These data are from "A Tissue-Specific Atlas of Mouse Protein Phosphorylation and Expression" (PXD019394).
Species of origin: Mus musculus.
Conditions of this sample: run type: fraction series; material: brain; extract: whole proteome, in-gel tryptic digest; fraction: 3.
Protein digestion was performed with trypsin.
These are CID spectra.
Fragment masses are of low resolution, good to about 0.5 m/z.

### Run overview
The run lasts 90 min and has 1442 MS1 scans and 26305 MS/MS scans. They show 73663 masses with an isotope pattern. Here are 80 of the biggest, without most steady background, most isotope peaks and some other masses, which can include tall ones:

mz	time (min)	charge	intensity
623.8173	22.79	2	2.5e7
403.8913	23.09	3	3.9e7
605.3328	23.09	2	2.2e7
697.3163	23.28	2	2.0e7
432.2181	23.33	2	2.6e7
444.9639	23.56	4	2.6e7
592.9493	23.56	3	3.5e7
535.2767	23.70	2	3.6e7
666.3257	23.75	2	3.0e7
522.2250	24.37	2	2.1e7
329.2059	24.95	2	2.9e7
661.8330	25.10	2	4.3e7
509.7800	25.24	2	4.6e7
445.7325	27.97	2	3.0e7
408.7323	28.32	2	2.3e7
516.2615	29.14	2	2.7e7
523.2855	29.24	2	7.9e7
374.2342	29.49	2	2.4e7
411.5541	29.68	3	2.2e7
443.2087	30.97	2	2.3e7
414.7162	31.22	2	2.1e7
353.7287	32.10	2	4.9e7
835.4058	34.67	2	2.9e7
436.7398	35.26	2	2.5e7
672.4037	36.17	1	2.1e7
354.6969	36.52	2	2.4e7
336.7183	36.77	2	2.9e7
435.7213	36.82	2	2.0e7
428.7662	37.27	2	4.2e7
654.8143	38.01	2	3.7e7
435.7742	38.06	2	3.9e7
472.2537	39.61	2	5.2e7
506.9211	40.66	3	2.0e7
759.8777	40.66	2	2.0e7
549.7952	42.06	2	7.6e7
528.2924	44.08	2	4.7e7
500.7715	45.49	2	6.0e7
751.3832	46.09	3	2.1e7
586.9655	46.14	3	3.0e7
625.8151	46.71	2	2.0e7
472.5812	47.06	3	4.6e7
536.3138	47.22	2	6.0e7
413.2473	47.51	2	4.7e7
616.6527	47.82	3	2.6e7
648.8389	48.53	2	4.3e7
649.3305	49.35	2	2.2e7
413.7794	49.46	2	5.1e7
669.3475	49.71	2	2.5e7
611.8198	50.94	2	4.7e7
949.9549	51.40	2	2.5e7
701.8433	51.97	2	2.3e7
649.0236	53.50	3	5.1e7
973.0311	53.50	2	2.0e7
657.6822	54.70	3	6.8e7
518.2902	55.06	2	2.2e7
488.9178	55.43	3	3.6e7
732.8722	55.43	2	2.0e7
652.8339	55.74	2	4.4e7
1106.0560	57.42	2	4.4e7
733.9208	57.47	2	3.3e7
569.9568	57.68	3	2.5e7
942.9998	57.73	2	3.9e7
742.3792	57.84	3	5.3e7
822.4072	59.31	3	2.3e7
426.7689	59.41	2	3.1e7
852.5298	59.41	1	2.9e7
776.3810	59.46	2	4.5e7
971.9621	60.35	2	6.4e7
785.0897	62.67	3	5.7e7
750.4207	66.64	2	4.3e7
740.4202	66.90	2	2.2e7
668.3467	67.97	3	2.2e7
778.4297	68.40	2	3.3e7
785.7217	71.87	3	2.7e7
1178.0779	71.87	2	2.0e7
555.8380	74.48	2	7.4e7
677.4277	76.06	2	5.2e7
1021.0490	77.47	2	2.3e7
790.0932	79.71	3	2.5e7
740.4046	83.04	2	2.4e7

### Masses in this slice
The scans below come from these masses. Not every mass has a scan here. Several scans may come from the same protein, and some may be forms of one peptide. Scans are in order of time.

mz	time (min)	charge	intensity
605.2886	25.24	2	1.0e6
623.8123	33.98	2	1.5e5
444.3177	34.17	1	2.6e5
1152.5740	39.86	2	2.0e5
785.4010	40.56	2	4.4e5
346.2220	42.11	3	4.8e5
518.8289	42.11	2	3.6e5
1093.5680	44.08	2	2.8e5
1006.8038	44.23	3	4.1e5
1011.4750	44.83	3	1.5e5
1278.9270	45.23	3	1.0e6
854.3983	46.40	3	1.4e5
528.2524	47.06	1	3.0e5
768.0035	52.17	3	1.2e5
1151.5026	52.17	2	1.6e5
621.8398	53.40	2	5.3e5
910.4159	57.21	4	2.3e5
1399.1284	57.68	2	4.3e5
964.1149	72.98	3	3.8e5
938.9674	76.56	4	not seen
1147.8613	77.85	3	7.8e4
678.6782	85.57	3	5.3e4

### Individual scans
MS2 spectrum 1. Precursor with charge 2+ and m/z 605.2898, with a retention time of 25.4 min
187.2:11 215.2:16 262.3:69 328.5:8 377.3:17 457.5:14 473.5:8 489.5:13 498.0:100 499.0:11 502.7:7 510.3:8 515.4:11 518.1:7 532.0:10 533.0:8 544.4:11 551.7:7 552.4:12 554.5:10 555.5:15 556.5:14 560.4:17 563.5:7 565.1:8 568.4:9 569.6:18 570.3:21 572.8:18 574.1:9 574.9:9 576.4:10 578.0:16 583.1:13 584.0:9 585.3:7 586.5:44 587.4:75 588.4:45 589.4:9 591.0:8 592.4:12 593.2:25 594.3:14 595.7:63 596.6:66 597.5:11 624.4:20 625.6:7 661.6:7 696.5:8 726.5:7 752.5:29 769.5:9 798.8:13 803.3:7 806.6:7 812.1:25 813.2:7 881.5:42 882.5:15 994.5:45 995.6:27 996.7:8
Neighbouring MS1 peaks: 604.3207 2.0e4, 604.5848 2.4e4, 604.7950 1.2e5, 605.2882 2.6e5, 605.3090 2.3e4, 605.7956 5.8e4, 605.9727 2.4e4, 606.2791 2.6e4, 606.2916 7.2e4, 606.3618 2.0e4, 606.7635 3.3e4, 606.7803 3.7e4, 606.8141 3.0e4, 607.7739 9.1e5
Match: TLLEQNM[Oxidation]ESK as its M+1 isotope
Confidence: highly likely, 90%
Source protein: Girdin (Ccdc88a, Q5SNZ0)
Ion assignments: 187.2 is a2, 215.2 is b2, 328.5 is b3, 457.5 is b4, 498.0 is y8++, 510.3 is y4, 554.5 is y9++, 568.4 is b5-NH3, 585.3 is b5, 595.7 is parent-H2O++, 624.4 is y5, 752.5 is y6, 881.5 is y7, 882.5 is y7 isotope, 994.5 is y8, 995.6 is y8 isotope

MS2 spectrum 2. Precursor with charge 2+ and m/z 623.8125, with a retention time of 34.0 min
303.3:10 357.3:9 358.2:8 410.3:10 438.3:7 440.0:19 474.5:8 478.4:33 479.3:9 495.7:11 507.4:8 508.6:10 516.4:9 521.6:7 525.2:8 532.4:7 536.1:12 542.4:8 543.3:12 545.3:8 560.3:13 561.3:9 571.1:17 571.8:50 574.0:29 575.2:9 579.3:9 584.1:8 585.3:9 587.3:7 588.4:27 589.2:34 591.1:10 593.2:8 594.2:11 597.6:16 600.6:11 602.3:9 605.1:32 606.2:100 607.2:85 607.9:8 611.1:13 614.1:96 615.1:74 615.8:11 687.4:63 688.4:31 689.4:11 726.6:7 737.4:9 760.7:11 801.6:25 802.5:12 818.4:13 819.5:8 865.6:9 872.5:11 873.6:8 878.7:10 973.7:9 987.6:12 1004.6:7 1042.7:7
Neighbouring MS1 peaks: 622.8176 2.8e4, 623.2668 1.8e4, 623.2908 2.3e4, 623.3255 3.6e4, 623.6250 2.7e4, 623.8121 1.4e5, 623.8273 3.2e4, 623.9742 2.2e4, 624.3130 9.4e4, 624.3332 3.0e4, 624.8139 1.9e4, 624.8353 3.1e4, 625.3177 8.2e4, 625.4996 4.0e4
Match: WSTANPSTVAGR
Confidence: highly likely, 85%
Not ruled out: something else - less likely, 15%
Source protein: CLIP-associating protein 2 (Clasp2, Q8BRT1)
Ion assignments: 303.3 is y3, 357.3 is b3-H2O, 532.4 is a5, 542.4 is b5-H2O, 543.3 is b5-NH3, 560.3 is b5, 687.4 is y7, 688.4 is y7 isotope, 801.6 is y8, 802.5 is y8 isotope, 872.5 is y9, 1042.7 is y11-H2O

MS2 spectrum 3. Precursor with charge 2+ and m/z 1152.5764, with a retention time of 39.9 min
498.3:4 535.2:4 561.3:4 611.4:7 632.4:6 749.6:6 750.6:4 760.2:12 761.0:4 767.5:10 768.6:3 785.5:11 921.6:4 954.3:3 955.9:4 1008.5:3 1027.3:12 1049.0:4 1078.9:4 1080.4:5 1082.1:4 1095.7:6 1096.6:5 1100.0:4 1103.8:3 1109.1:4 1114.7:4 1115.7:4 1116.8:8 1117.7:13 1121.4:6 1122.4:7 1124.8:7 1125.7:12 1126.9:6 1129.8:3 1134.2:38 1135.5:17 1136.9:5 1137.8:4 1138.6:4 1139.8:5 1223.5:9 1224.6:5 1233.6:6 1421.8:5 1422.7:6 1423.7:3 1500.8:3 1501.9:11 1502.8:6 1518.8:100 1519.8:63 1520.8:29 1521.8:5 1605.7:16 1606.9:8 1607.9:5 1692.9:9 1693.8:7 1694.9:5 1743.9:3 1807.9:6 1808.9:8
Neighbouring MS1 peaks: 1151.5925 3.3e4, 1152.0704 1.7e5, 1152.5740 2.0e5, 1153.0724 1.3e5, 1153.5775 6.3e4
Match: LPVSVDSSPPTAGSSSTTASNVNK as its M+1 isotope
Confidence: almost certain, 99%
Source protein: Girdin (Ccdc88a, Q5SNZ0)
Ion assignments: 561.3 is y5, 611.4 is b6, 632.4 is y6, 760.2 is y16++, 767.5 is b8-H2O, 768.6 is b8-H2O isotope, 785.5 is b8, 921.6 is y9, 1008.5 is y10, 1135.5 is y12-NH3, 1223.5 is y13, 1224.6 is y13 isotope, 1421.8 is y15, 1500.8 is y16-H2O, 1501.9 is y16-NH3, 1502.8 is y16-NH3 isotope, 1518.8 is y16, 1519.8 is y16 isotope, 1605.7 is y17, 1606.9 is y17 isotope, 1692.9 is y18, 1693.8 is y18 isotope, 1807.9 is y19, 1808.9 is y19 isotope

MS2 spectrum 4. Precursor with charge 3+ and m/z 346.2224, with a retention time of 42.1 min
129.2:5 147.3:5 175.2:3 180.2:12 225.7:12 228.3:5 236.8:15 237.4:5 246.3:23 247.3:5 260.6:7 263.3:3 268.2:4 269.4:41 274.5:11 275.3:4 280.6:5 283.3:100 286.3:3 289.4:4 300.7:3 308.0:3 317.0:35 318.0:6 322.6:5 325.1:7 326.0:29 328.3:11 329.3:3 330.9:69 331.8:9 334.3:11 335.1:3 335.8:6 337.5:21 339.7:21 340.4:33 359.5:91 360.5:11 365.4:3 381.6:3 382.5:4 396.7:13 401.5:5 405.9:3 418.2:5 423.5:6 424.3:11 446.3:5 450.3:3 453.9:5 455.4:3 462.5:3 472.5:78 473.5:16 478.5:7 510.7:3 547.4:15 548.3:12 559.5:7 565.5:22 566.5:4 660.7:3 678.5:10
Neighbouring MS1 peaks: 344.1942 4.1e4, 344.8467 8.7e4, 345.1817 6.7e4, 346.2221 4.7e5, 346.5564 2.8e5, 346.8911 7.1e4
Match: IHNLSILVK
Confidence: almost certain, 99%
Source protein: Girdin (Ccdc88a, Q5SNZ0)
Ion assignments: 129.2 is y1-H2O, 147.3 is y1, 180.2 is y3++, 236.8 is y4++, 246.3 is y2, 274.5 is b5-H2O++, 283.3 is b5++, 330.9 is b6-H2O++, 359.5 is y3, 360.5 is y3 isotope, 365.4 is b3, 396.7 is b7++, 462.5 is y8++, 472.5 is y4, 473.5 is y4 isotope, 478.5 is b4, 547.4 is b5-H2O, 559.5 is y5, 565.5 is b5, 566.5 is b5 isotope, 678.5 is b6

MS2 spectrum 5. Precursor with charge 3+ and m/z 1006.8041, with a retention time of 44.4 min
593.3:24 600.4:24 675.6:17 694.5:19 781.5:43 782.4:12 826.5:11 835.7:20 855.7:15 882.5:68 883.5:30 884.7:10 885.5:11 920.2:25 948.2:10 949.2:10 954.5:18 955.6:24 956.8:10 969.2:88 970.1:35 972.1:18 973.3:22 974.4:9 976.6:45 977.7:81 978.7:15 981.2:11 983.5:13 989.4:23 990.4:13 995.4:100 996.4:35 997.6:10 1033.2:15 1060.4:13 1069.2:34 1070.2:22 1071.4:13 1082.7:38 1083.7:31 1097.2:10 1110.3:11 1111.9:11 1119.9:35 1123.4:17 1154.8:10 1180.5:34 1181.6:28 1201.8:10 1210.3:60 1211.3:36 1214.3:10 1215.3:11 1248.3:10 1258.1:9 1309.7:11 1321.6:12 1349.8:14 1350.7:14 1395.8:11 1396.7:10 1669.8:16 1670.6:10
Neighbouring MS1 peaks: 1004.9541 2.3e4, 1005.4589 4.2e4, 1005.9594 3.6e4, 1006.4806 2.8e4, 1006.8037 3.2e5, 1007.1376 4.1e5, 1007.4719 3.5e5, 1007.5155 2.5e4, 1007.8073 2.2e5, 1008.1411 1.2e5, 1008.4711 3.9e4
Match: VEDKQPEQQPAVC[Carbamidomethyl]EAEGQLTSTSETTR
Confidence: almost certain, 99%
Source protein: STE20-like serine/threonine-protein kinase (Slk, O54988)
Ion assignments: 593.3 is y5, 600.4 is b5, 675.6 is b12++, 694.5 is y6, 781.5 is y7, 782.4 is y7 isotope, 826.5 is b7, 835.7 is y15++, 855.7 is b15++, 882.5 is y8, 883.5 is y8 isotope, 920.2 is b16++, 954.5 is b8, 969.2 is y18++, 995.4 is y9, 996.4 is y9 isotope, 1033.2 is y19++, 1069.2 is b19++, 1082.7 is b9, 1083.7 is b9 isotope, 1097.2 is y20++, 1119.9 is b20++, 1123.4 is y10, 1180.5 is y11, 1181.6 is y11 isotope, 1210.3 is y22++, 1248.3 is b23-H2O++, 1309.7 is y12, 1321.6 is b24++, 1349.8 is b12, 1350.7 is b12 isotope, 1395.8 is y25++, 1669.8 is y15, 1670.6 is y15 isotope

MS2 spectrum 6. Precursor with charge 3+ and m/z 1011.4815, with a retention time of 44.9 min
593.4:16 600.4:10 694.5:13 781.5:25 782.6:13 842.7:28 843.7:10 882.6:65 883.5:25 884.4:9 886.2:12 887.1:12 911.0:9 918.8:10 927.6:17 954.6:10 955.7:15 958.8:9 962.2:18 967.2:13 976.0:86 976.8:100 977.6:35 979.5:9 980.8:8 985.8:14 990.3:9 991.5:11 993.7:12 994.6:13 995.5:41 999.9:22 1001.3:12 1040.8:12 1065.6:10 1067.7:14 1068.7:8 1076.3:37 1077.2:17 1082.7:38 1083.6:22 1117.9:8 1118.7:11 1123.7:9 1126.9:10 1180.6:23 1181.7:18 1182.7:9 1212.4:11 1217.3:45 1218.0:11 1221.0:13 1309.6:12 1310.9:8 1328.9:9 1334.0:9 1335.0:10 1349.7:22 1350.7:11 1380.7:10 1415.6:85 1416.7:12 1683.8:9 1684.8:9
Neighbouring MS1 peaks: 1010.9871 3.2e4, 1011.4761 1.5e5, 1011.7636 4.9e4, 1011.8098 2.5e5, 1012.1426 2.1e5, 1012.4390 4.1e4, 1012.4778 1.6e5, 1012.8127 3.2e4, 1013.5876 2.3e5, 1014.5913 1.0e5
Compared with scan 5, this peptide measures about 14.03 Da heavier. The peaks in common include that scan's y5, y6, y7, y8, y9, y10, y11 and y12. Shifted by that mass, divided by the ion's charge: that scan's b19++ to 1076.3, b20++ to 1126.9, b24++ to 1328.9, y15 to 1683.8, y15++ to 842.7.
Match: VEDKQPEQQPAVC[Propionamide]EAEGQLTSTSETTR
Confidence: more likely than not, 70%
Not ruled out: something else - less likely, 30%
Source protein: STE20-like serine/threonine-protein kinase (Slk, O54988), if the peptide is right
Ion assignments: 593.4 is y5, 600.4 is b5, 694.5 is y6, 781.5 is y7, 782.6 is y7 isotope, 842.7 is y15++, 882.6 is y8, 883.5 is y8 isotope, 954.6 is b8, 955.7 is b17++, 976.0 is y18++, 995.5 is y9, 1065.6 is b9-NH3, 1076.3 is b19++, 1082.7 is b9, 1083.6 is b9 isotope, 1123.7 is y10, 1126.9 is b20++, 1180.6 is y11, 1181.7 is y11 isotope, 1217.3 is y22++, 1221.0 is b22++, 1309.6 is y12, 1328.9 is b24++, 1349.7 is b12, 1350.7 is b12 isotope, 1380.7 is y13, 1683.8 is y15, 1684.8 is y15 isotope

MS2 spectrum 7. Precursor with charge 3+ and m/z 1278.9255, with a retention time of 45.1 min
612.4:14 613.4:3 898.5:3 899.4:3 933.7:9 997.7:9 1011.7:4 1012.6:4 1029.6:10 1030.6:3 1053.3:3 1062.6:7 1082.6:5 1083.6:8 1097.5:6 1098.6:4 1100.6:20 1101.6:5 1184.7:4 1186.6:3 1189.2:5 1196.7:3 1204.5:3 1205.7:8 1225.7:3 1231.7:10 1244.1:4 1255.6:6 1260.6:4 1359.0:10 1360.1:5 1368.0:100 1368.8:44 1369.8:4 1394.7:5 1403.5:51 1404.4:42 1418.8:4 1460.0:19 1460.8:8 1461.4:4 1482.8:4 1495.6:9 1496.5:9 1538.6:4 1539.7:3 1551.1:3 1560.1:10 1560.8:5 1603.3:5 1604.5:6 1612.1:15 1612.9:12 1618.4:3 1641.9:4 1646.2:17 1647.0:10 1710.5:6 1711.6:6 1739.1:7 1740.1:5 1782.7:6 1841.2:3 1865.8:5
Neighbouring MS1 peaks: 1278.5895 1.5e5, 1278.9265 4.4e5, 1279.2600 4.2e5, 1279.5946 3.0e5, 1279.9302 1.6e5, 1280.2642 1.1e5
Match: AAQSGEGDEALAPTQ[Deamidated]TLAEKPTEGPEAGGAEEEPPGGER
Confidence: more likely than not, 80%
Not ruled out: AAQSGEGDEALAPTQTLAEKPTEGPEAGGAEEEPPGGER as its M+1 isotope - less likely, 10%
Either deamidation, or the instrument picked a heavier isotope.
Source protein: STE20-like serine/threonine-protein kinase (Slk, O54988)
Ion assignments, assuming the first: 612.4 is y6, 613.4 is y6 isotope, 898.5 is b10-H2O, 933.7 is y19++, 997.7 is y20++ or y30+++, 1029.6 is b11, 1030.6 is b11 isotope, 1082.6 is b12-H2O, 1083.6 is b12-NH3, 1097.5 is y22++, 1100.6 is b12, 1101.6 is b12 isotope, 1184.7 is y12, 1231.7 is y37+++, 1255.6 is y13, 1368.0 is y27++, 1403.5 is y28++, 1418.8 is b30++, 1460.0 is y29++, 1495.6 is y30++, 1538.6 is y16, 1539.7 is y16 isotope, 1560.1 is y31++, 1612.1 is b33++, 1641.9 is b17, 1646.2 is y33++, 1865.8 is y19

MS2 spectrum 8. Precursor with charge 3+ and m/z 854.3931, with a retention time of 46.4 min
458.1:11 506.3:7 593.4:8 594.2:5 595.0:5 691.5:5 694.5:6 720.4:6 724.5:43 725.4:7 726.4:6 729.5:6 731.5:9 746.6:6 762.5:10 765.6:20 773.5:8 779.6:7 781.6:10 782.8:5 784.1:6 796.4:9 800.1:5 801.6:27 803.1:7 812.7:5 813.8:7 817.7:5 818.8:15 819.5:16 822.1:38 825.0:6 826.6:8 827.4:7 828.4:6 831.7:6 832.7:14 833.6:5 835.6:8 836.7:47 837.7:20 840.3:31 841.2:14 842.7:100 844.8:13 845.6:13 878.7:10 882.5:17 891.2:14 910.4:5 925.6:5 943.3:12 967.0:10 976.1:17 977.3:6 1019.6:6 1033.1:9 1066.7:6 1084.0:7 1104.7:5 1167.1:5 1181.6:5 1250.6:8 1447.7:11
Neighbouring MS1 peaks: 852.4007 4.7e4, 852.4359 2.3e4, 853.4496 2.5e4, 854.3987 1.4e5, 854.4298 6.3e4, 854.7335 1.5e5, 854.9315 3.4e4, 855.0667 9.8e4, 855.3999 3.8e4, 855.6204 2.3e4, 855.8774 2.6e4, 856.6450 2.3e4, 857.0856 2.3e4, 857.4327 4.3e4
Match: QPEQQPAVC[Carbamidomethyl]E[Methyl]AEGQLTSTSETTR
Confidence: less likely, 25%
Not ruled out: QPEQQPAVC[Carbamidomethyl]EAE[Methyl]GQLTSTSETTR - less likely, 10%; something else - more likely than not, 65%
Localization is not certain.
Source protein: STE20-like serine/threonine-protein kinase (Slk, O54988), if the peptide is right
Ion assignments, assuming the first: 506.3 is y4, 593.4 is y5, 694.5 is y6, 762.5 is y14++ or b7-NH3, 779.6 is b7, 781.6 is y7, 784.1 is b14++, 831.7 is b15-H2O++, 840.3 is b15++, 842.7 is y15++, 878.7 is b8, 882.5 is y8, 891.2 is b16++, 925.6 is b17-H2O++, 976.1 is y18++ or b18-H2O++, 1019.6 is b19-H2O++, 1181.6 is b10

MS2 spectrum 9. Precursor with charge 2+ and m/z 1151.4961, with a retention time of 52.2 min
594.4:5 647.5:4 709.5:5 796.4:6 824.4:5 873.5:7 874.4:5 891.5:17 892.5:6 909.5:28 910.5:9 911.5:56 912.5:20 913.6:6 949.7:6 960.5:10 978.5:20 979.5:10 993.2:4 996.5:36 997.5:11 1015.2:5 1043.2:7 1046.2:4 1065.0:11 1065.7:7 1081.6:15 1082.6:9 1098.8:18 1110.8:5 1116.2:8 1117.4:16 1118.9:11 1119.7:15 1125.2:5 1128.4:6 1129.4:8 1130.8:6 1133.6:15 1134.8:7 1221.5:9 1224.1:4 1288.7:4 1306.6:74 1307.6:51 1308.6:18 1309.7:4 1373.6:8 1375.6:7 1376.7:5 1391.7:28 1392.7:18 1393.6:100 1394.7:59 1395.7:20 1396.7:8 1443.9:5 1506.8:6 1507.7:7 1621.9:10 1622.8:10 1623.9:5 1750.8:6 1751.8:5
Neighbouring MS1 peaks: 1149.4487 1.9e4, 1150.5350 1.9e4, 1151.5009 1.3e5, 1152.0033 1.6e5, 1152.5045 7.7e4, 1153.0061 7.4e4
Match: DTTSFEDISPQGISDDSSTGSR
Confidence: almost certain, 99%
Source protein: Girdin (Ccdc88a, Q5SNZ0)
Ion assignments: 594.4 is y6, 709.5 is y7, 796.4 is b7, 824.4 is y8, 891.5 is b8-H2O, 892.5 is b8-H2O isotope, 909.5 is b8, 910.5 is b8 isotope, 911.5 is y9, 912.5 is y9 isotope, 949.7 is y18++, 978.5 is b9-H2O, 979.5 is b9-H2O isotope, 993.2 is y19++, 996.5 is b9, 997.5 is b9 isotope, 1065.7 is a10, 1081.6 is y11, 1082.6 is y11 isotope, 1221.5 is b11, 1288.7 is y13-H2O, 1306.6 is y13, 1307.6 is y13 isotope, 1373.6 is b13-H2O, 1375.6 is y14-H2O, 1391.7 is b13, 1392.7 is b13 isotope, 1393.6 is y14, 1394.7 is y14 isotope, 1506.8 is y15, 1507.7 is y15 isotope, 1621.9 is y16, 1622.8 is y16 isotope, 1750.8 is y17, 1751.8 is y17 isotope

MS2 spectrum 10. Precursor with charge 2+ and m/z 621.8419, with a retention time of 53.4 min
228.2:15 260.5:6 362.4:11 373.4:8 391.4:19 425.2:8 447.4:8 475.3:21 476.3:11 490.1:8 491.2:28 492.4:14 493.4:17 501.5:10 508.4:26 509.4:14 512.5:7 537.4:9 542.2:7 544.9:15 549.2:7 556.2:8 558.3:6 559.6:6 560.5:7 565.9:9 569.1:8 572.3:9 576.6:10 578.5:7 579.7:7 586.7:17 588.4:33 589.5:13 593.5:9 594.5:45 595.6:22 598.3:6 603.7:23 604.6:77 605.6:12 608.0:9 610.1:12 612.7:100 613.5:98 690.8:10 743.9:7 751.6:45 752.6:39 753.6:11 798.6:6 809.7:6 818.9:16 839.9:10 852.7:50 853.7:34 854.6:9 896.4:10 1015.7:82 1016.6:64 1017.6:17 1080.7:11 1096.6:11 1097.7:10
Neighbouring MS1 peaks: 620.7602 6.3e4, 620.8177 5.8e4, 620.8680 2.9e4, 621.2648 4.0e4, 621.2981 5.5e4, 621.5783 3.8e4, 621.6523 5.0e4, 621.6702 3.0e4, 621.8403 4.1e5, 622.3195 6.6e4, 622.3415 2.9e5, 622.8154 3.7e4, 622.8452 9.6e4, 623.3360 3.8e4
Match: LNYTYSQLLK
Confidence: almost certain, 99%
Source protein: Girdin (Ccdc88a, Q5SNZ0)
Ion assignments: 228.2 is b2, 260.5 is y2, 391.4 is b3, 475.3 is b4-NH3, 501.5 is y4, 508.4 is y8++, 588.4 is y5, 589.5 is y5 isotope, 612.7 is parent-H2O++, 751.6 is y6, 852.7 is y7, 853.7 is y7 isotope, 1015.7 is y8, 1016.6 is y8 isotope, 1096.6 is b9

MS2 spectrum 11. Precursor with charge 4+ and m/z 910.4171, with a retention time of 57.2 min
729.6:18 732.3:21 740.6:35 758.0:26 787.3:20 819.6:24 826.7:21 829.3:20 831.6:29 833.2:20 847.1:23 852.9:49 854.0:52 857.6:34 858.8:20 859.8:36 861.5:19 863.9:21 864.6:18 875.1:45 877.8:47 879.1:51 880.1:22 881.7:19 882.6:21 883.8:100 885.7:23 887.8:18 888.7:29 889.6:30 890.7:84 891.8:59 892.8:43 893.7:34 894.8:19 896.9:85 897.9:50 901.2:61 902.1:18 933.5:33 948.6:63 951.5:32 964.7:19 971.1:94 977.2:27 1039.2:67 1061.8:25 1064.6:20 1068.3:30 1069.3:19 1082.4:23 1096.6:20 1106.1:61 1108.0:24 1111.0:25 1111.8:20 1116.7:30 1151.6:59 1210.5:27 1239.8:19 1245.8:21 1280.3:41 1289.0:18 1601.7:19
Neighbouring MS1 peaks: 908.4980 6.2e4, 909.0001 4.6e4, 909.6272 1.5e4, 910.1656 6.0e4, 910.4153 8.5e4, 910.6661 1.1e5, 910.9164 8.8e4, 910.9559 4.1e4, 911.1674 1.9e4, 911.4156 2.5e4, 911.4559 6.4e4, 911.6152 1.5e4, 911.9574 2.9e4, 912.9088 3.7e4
Match: SDSSEGFLQLPHQDSQDSSSVGSNSLEDGQTLGTK as its M+1 isotope
Confidence: highly likely, 85%
Not ruled out: something else - less likely, 15%
Source protein: Girdin (Ccdc88a, Q5SNZ0)
Ion assignments: 819.6 is y8, 826.7 is y24+++, 831.6 is y17-H2O++, 879.1 is b16++, 883.8 is y18++, 948.6 is y9, 951.5 is b9, 1061.8 is y10, 1064.6 is b10, 1116.7 is b21++, 1245.8 is b24++, 1289.0 is b25++, 1601.7 is b31-H2O++

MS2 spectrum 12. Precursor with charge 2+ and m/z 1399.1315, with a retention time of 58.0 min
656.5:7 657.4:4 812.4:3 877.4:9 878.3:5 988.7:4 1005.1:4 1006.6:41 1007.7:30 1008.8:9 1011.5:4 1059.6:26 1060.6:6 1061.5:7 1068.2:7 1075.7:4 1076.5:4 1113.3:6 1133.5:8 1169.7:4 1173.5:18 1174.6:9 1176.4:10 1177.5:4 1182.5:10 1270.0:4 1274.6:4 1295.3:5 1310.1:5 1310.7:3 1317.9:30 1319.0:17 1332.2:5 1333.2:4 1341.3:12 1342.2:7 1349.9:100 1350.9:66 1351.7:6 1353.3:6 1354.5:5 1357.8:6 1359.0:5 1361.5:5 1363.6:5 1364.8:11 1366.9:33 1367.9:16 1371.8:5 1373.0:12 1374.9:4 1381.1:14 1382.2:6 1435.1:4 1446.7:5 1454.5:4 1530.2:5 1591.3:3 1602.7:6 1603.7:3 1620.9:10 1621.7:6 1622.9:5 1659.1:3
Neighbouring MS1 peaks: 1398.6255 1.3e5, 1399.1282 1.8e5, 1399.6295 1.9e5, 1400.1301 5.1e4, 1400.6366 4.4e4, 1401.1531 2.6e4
Match: no peptide assigned

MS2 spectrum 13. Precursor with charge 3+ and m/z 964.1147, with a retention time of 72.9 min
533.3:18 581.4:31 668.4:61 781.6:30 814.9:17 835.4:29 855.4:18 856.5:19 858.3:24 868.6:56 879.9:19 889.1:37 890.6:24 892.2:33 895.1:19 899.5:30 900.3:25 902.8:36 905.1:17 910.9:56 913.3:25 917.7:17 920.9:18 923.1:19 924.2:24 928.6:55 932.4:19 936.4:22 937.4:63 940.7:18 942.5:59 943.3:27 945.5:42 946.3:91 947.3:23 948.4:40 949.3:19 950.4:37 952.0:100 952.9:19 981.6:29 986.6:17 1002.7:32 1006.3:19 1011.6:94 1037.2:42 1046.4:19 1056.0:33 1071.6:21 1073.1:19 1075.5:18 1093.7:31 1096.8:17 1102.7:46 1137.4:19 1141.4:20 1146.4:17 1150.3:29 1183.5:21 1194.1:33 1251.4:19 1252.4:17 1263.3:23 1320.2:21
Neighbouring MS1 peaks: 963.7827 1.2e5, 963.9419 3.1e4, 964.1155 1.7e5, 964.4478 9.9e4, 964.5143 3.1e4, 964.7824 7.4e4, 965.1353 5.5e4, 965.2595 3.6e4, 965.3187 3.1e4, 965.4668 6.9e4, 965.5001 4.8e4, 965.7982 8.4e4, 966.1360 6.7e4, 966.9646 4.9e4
Match: GNDTDSGTGSTVENSSGDLNLSISSFLSK as its M+1 isotope
Confidence: highly likely, 85%
Not ruled out: something else - less likely, 15%
Source protein: STE20-like serine/threonine-protein kinase (Slk, O54988)
Ion assignments: 581.4 is y5, 668.4 is y6, 781.6 is y7, 868.6 is y8, 889.1 is b19-H2O++, 899.5 is y17++, 981.6 is y9, 1002.7 is b21-H2O++, 1011.6 is b21++, 1071.6 is y21++, 1102.7 is b23-H2O++, 1194.1 is y24++, 1263.3 is b26-H2O++

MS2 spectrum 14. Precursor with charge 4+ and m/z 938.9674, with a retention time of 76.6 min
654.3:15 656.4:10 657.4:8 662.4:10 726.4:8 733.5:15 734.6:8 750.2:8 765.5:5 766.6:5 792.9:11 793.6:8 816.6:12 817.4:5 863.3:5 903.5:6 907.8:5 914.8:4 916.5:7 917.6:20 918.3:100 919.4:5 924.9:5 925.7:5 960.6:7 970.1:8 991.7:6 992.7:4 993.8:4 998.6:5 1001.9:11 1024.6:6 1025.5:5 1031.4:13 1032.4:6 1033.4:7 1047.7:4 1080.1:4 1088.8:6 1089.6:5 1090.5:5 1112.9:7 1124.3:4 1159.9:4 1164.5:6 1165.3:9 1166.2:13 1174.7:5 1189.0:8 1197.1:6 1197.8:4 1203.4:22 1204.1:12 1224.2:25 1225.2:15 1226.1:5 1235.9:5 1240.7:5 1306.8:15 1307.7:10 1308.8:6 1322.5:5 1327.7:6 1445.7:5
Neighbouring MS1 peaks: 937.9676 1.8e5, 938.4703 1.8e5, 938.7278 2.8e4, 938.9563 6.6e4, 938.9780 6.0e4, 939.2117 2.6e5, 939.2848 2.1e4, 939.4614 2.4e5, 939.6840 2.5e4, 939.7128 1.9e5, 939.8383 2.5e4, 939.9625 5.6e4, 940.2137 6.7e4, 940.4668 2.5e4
Match: unidentified

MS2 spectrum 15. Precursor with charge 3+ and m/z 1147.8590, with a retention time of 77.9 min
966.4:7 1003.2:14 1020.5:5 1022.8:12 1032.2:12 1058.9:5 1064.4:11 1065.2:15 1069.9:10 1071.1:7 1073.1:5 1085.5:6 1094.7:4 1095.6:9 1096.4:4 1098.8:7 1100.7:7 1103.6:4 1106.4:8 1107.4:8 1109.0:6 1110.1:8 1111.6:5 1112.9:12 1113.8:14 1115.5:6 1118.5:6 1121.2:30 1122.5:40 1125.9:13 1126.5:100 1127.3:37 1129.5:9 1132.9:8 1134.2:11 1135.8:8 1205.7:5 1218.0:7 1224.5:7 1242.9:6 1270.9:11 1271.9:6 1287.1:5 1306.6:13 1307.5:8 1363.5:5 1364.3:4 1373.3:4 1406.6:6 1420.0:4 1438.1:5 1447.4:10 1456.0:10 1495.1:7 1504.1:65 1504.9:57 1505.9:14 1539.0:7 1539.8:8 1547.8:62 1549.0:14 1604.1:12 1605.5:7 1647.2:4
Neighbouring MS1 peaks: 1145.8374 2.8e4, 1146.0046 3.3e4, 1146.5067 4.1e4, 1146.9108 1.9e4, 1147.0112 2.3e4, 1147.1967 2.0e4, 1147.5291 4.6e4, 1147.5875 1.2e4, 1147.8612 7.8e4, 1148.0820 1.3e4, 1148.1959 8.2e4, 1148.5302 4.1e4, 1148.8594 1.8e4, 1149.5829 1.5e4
Match: FSISPANIASFSLTHLTDSDIEQ[Deamidated]GGSSEDGDKD
Confidence: more likely than not, 65%
Not ruled out: something else - less likely, 35%
Source protein: Serine/threonine-protein kinase LMTK2 (Lmtk2, Q3TYD6), if the peptide is right
Ion assignments: 966.4 is y10, 1003.2 is y29+++ or y19++, 1032.2 is y30+++, 1069.9 is y31+++, 1095.6 is y11, 1096.4 is y11 isotope, 1224.5 is y12, 1270.9 is y24++, 1306.6 is y25++, 1447.4 is b28++, 1456.0 is y28++, 1504.1 is y29++, 1547.8 is y30++, 1604.1 is y31++

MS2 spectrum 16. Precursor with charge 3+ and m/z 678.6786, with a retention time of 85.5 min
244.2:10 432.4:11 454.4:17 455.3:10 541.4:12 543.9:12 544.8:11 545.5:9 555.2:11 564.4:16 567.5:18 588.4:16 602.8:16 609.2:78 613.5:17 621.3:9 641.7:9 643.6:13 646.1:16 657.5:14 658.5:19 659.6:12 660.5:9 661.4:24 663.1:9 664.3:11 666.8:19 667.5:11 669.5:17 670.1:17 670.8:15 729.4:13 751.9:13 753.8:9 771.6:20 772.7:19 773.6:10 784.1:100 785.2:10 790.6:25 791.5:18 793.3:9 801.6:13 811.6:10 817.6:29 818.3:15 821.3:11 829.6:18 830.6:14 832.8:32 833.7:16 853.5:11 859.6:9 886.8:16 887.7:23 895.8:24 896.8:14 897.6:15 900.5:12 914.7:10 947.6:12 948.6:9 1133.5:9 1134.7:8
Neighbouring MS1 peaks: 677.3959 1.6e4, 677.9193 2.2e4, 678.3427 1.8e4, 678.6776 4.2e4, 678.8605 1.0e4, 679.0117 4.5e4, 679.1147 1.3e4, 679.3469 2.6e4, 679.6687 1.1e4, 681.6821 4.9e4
Match: QSLAESLFAWAC[Carbamidomethyl]QSPLPK as its M+1 isotope
Confidence: highly likely, 90%
Source protein: MKIAA0225 protein (Nup205, Q6ZQG1)
Ion assignments: 244.2 is y2, 454.4 is y4, 541.4 is y5, 543.9 is y9++, 567.5 is b10++, 602.8 is b11++, 669.5 is y6, 729.4 is b7, 790.6 is b14++, 817.6 is y14++, 829.6 is y7, 895.8 is b16++, 900.5 is y8, 947.6 is b9, 948.6 is b9 isotope, 1133.5 is b10

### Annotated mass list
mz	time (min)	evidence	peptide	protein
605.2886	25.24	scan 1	TLLEQNM[Oxidation]ESK as its M+1 isotope	Ccdc88a
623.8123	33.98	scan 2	WSTANPSTVAGR	Clasp2
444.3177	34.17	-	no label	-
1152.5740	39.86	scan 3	LPVSVDSSPPTAGSSSTTASNVNK as its M+1 isotope	Ccdc88a
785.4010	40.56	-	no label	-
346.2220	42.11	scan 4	IHNLSILVK	Ccdc88a
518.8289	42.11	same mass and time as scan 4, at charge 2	IHNLSILVK	Ccdc88a
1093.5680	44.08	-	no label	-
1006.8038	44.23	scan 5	VEDKQPEQQPAVC[Carbamidomethyl]EAEGQLTSTSETTR	Slk
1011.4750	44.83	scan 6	VEDKQPEQQPAVC[Propionamide]EAEGQLTSTSETTR (uncertain)	Slk, if the peptide is right
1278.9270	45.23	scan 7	AAQSGEGDEALAPTQ[Deamidated]TLAEKPTEGPEAGGAEEEPPGGER (uncertain)	Slk
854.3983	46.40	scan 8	QPEQQPAVC[Carbamidomethyl]E[Methyl]AEGQLTSTSETTR (only a guess)	Slk, if the peptide is right
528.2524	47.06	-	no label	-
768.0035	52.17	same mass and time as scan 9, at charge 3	DTTSFEDISPQGISDDSSTGSR	Ccdc88a
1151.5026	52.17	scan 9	DTTSFEDISPQGISDDSSTGSR	Ccdc88a
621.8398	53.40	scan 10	LNYTYSQLLK	Ccdc88a
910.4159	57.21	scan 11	SDSSEGFLQLPHQDSQDSSSVGSNSLEDGQTLGTK as its M+1 isotope	Ccdc88a
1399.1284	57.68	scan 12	no label	-
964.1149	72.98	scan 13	GNDTDSGTGSTVENSSGDLNLSISSFLSK as its M+1 isotope	Slk
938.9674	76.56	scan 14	no label	-
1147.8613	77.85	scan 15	FSISPANIASFSLTHLTDSDIEQ[Deamidated]GGSSEDGDKD (uncertain)	Lmtk2, if the peptide is right
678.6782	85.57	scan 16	QSLAESLFAWAC[Carbamidomethyl]QSPLPK as its M+1 isotope	Nup205

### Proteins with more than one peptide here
- Scans 1, 3, 4, 9, 10 and 11: 6 peptides of Girdin (Ccdc88a, Q5SNZ0). These scans cover residues 76-84, 1250-1259, 1340-1349, 1425-1459, 1559-1580 and 1833-1856 of its 1873 residues.
- Scans 5, 7 and 13: 3 peptides of STE20-like serine/threonine-protein kinase (Slk, O54988). These scans cover residues 563-628 and 743-771 of its 1233 residues. Scans 6 and 8 may belong here too.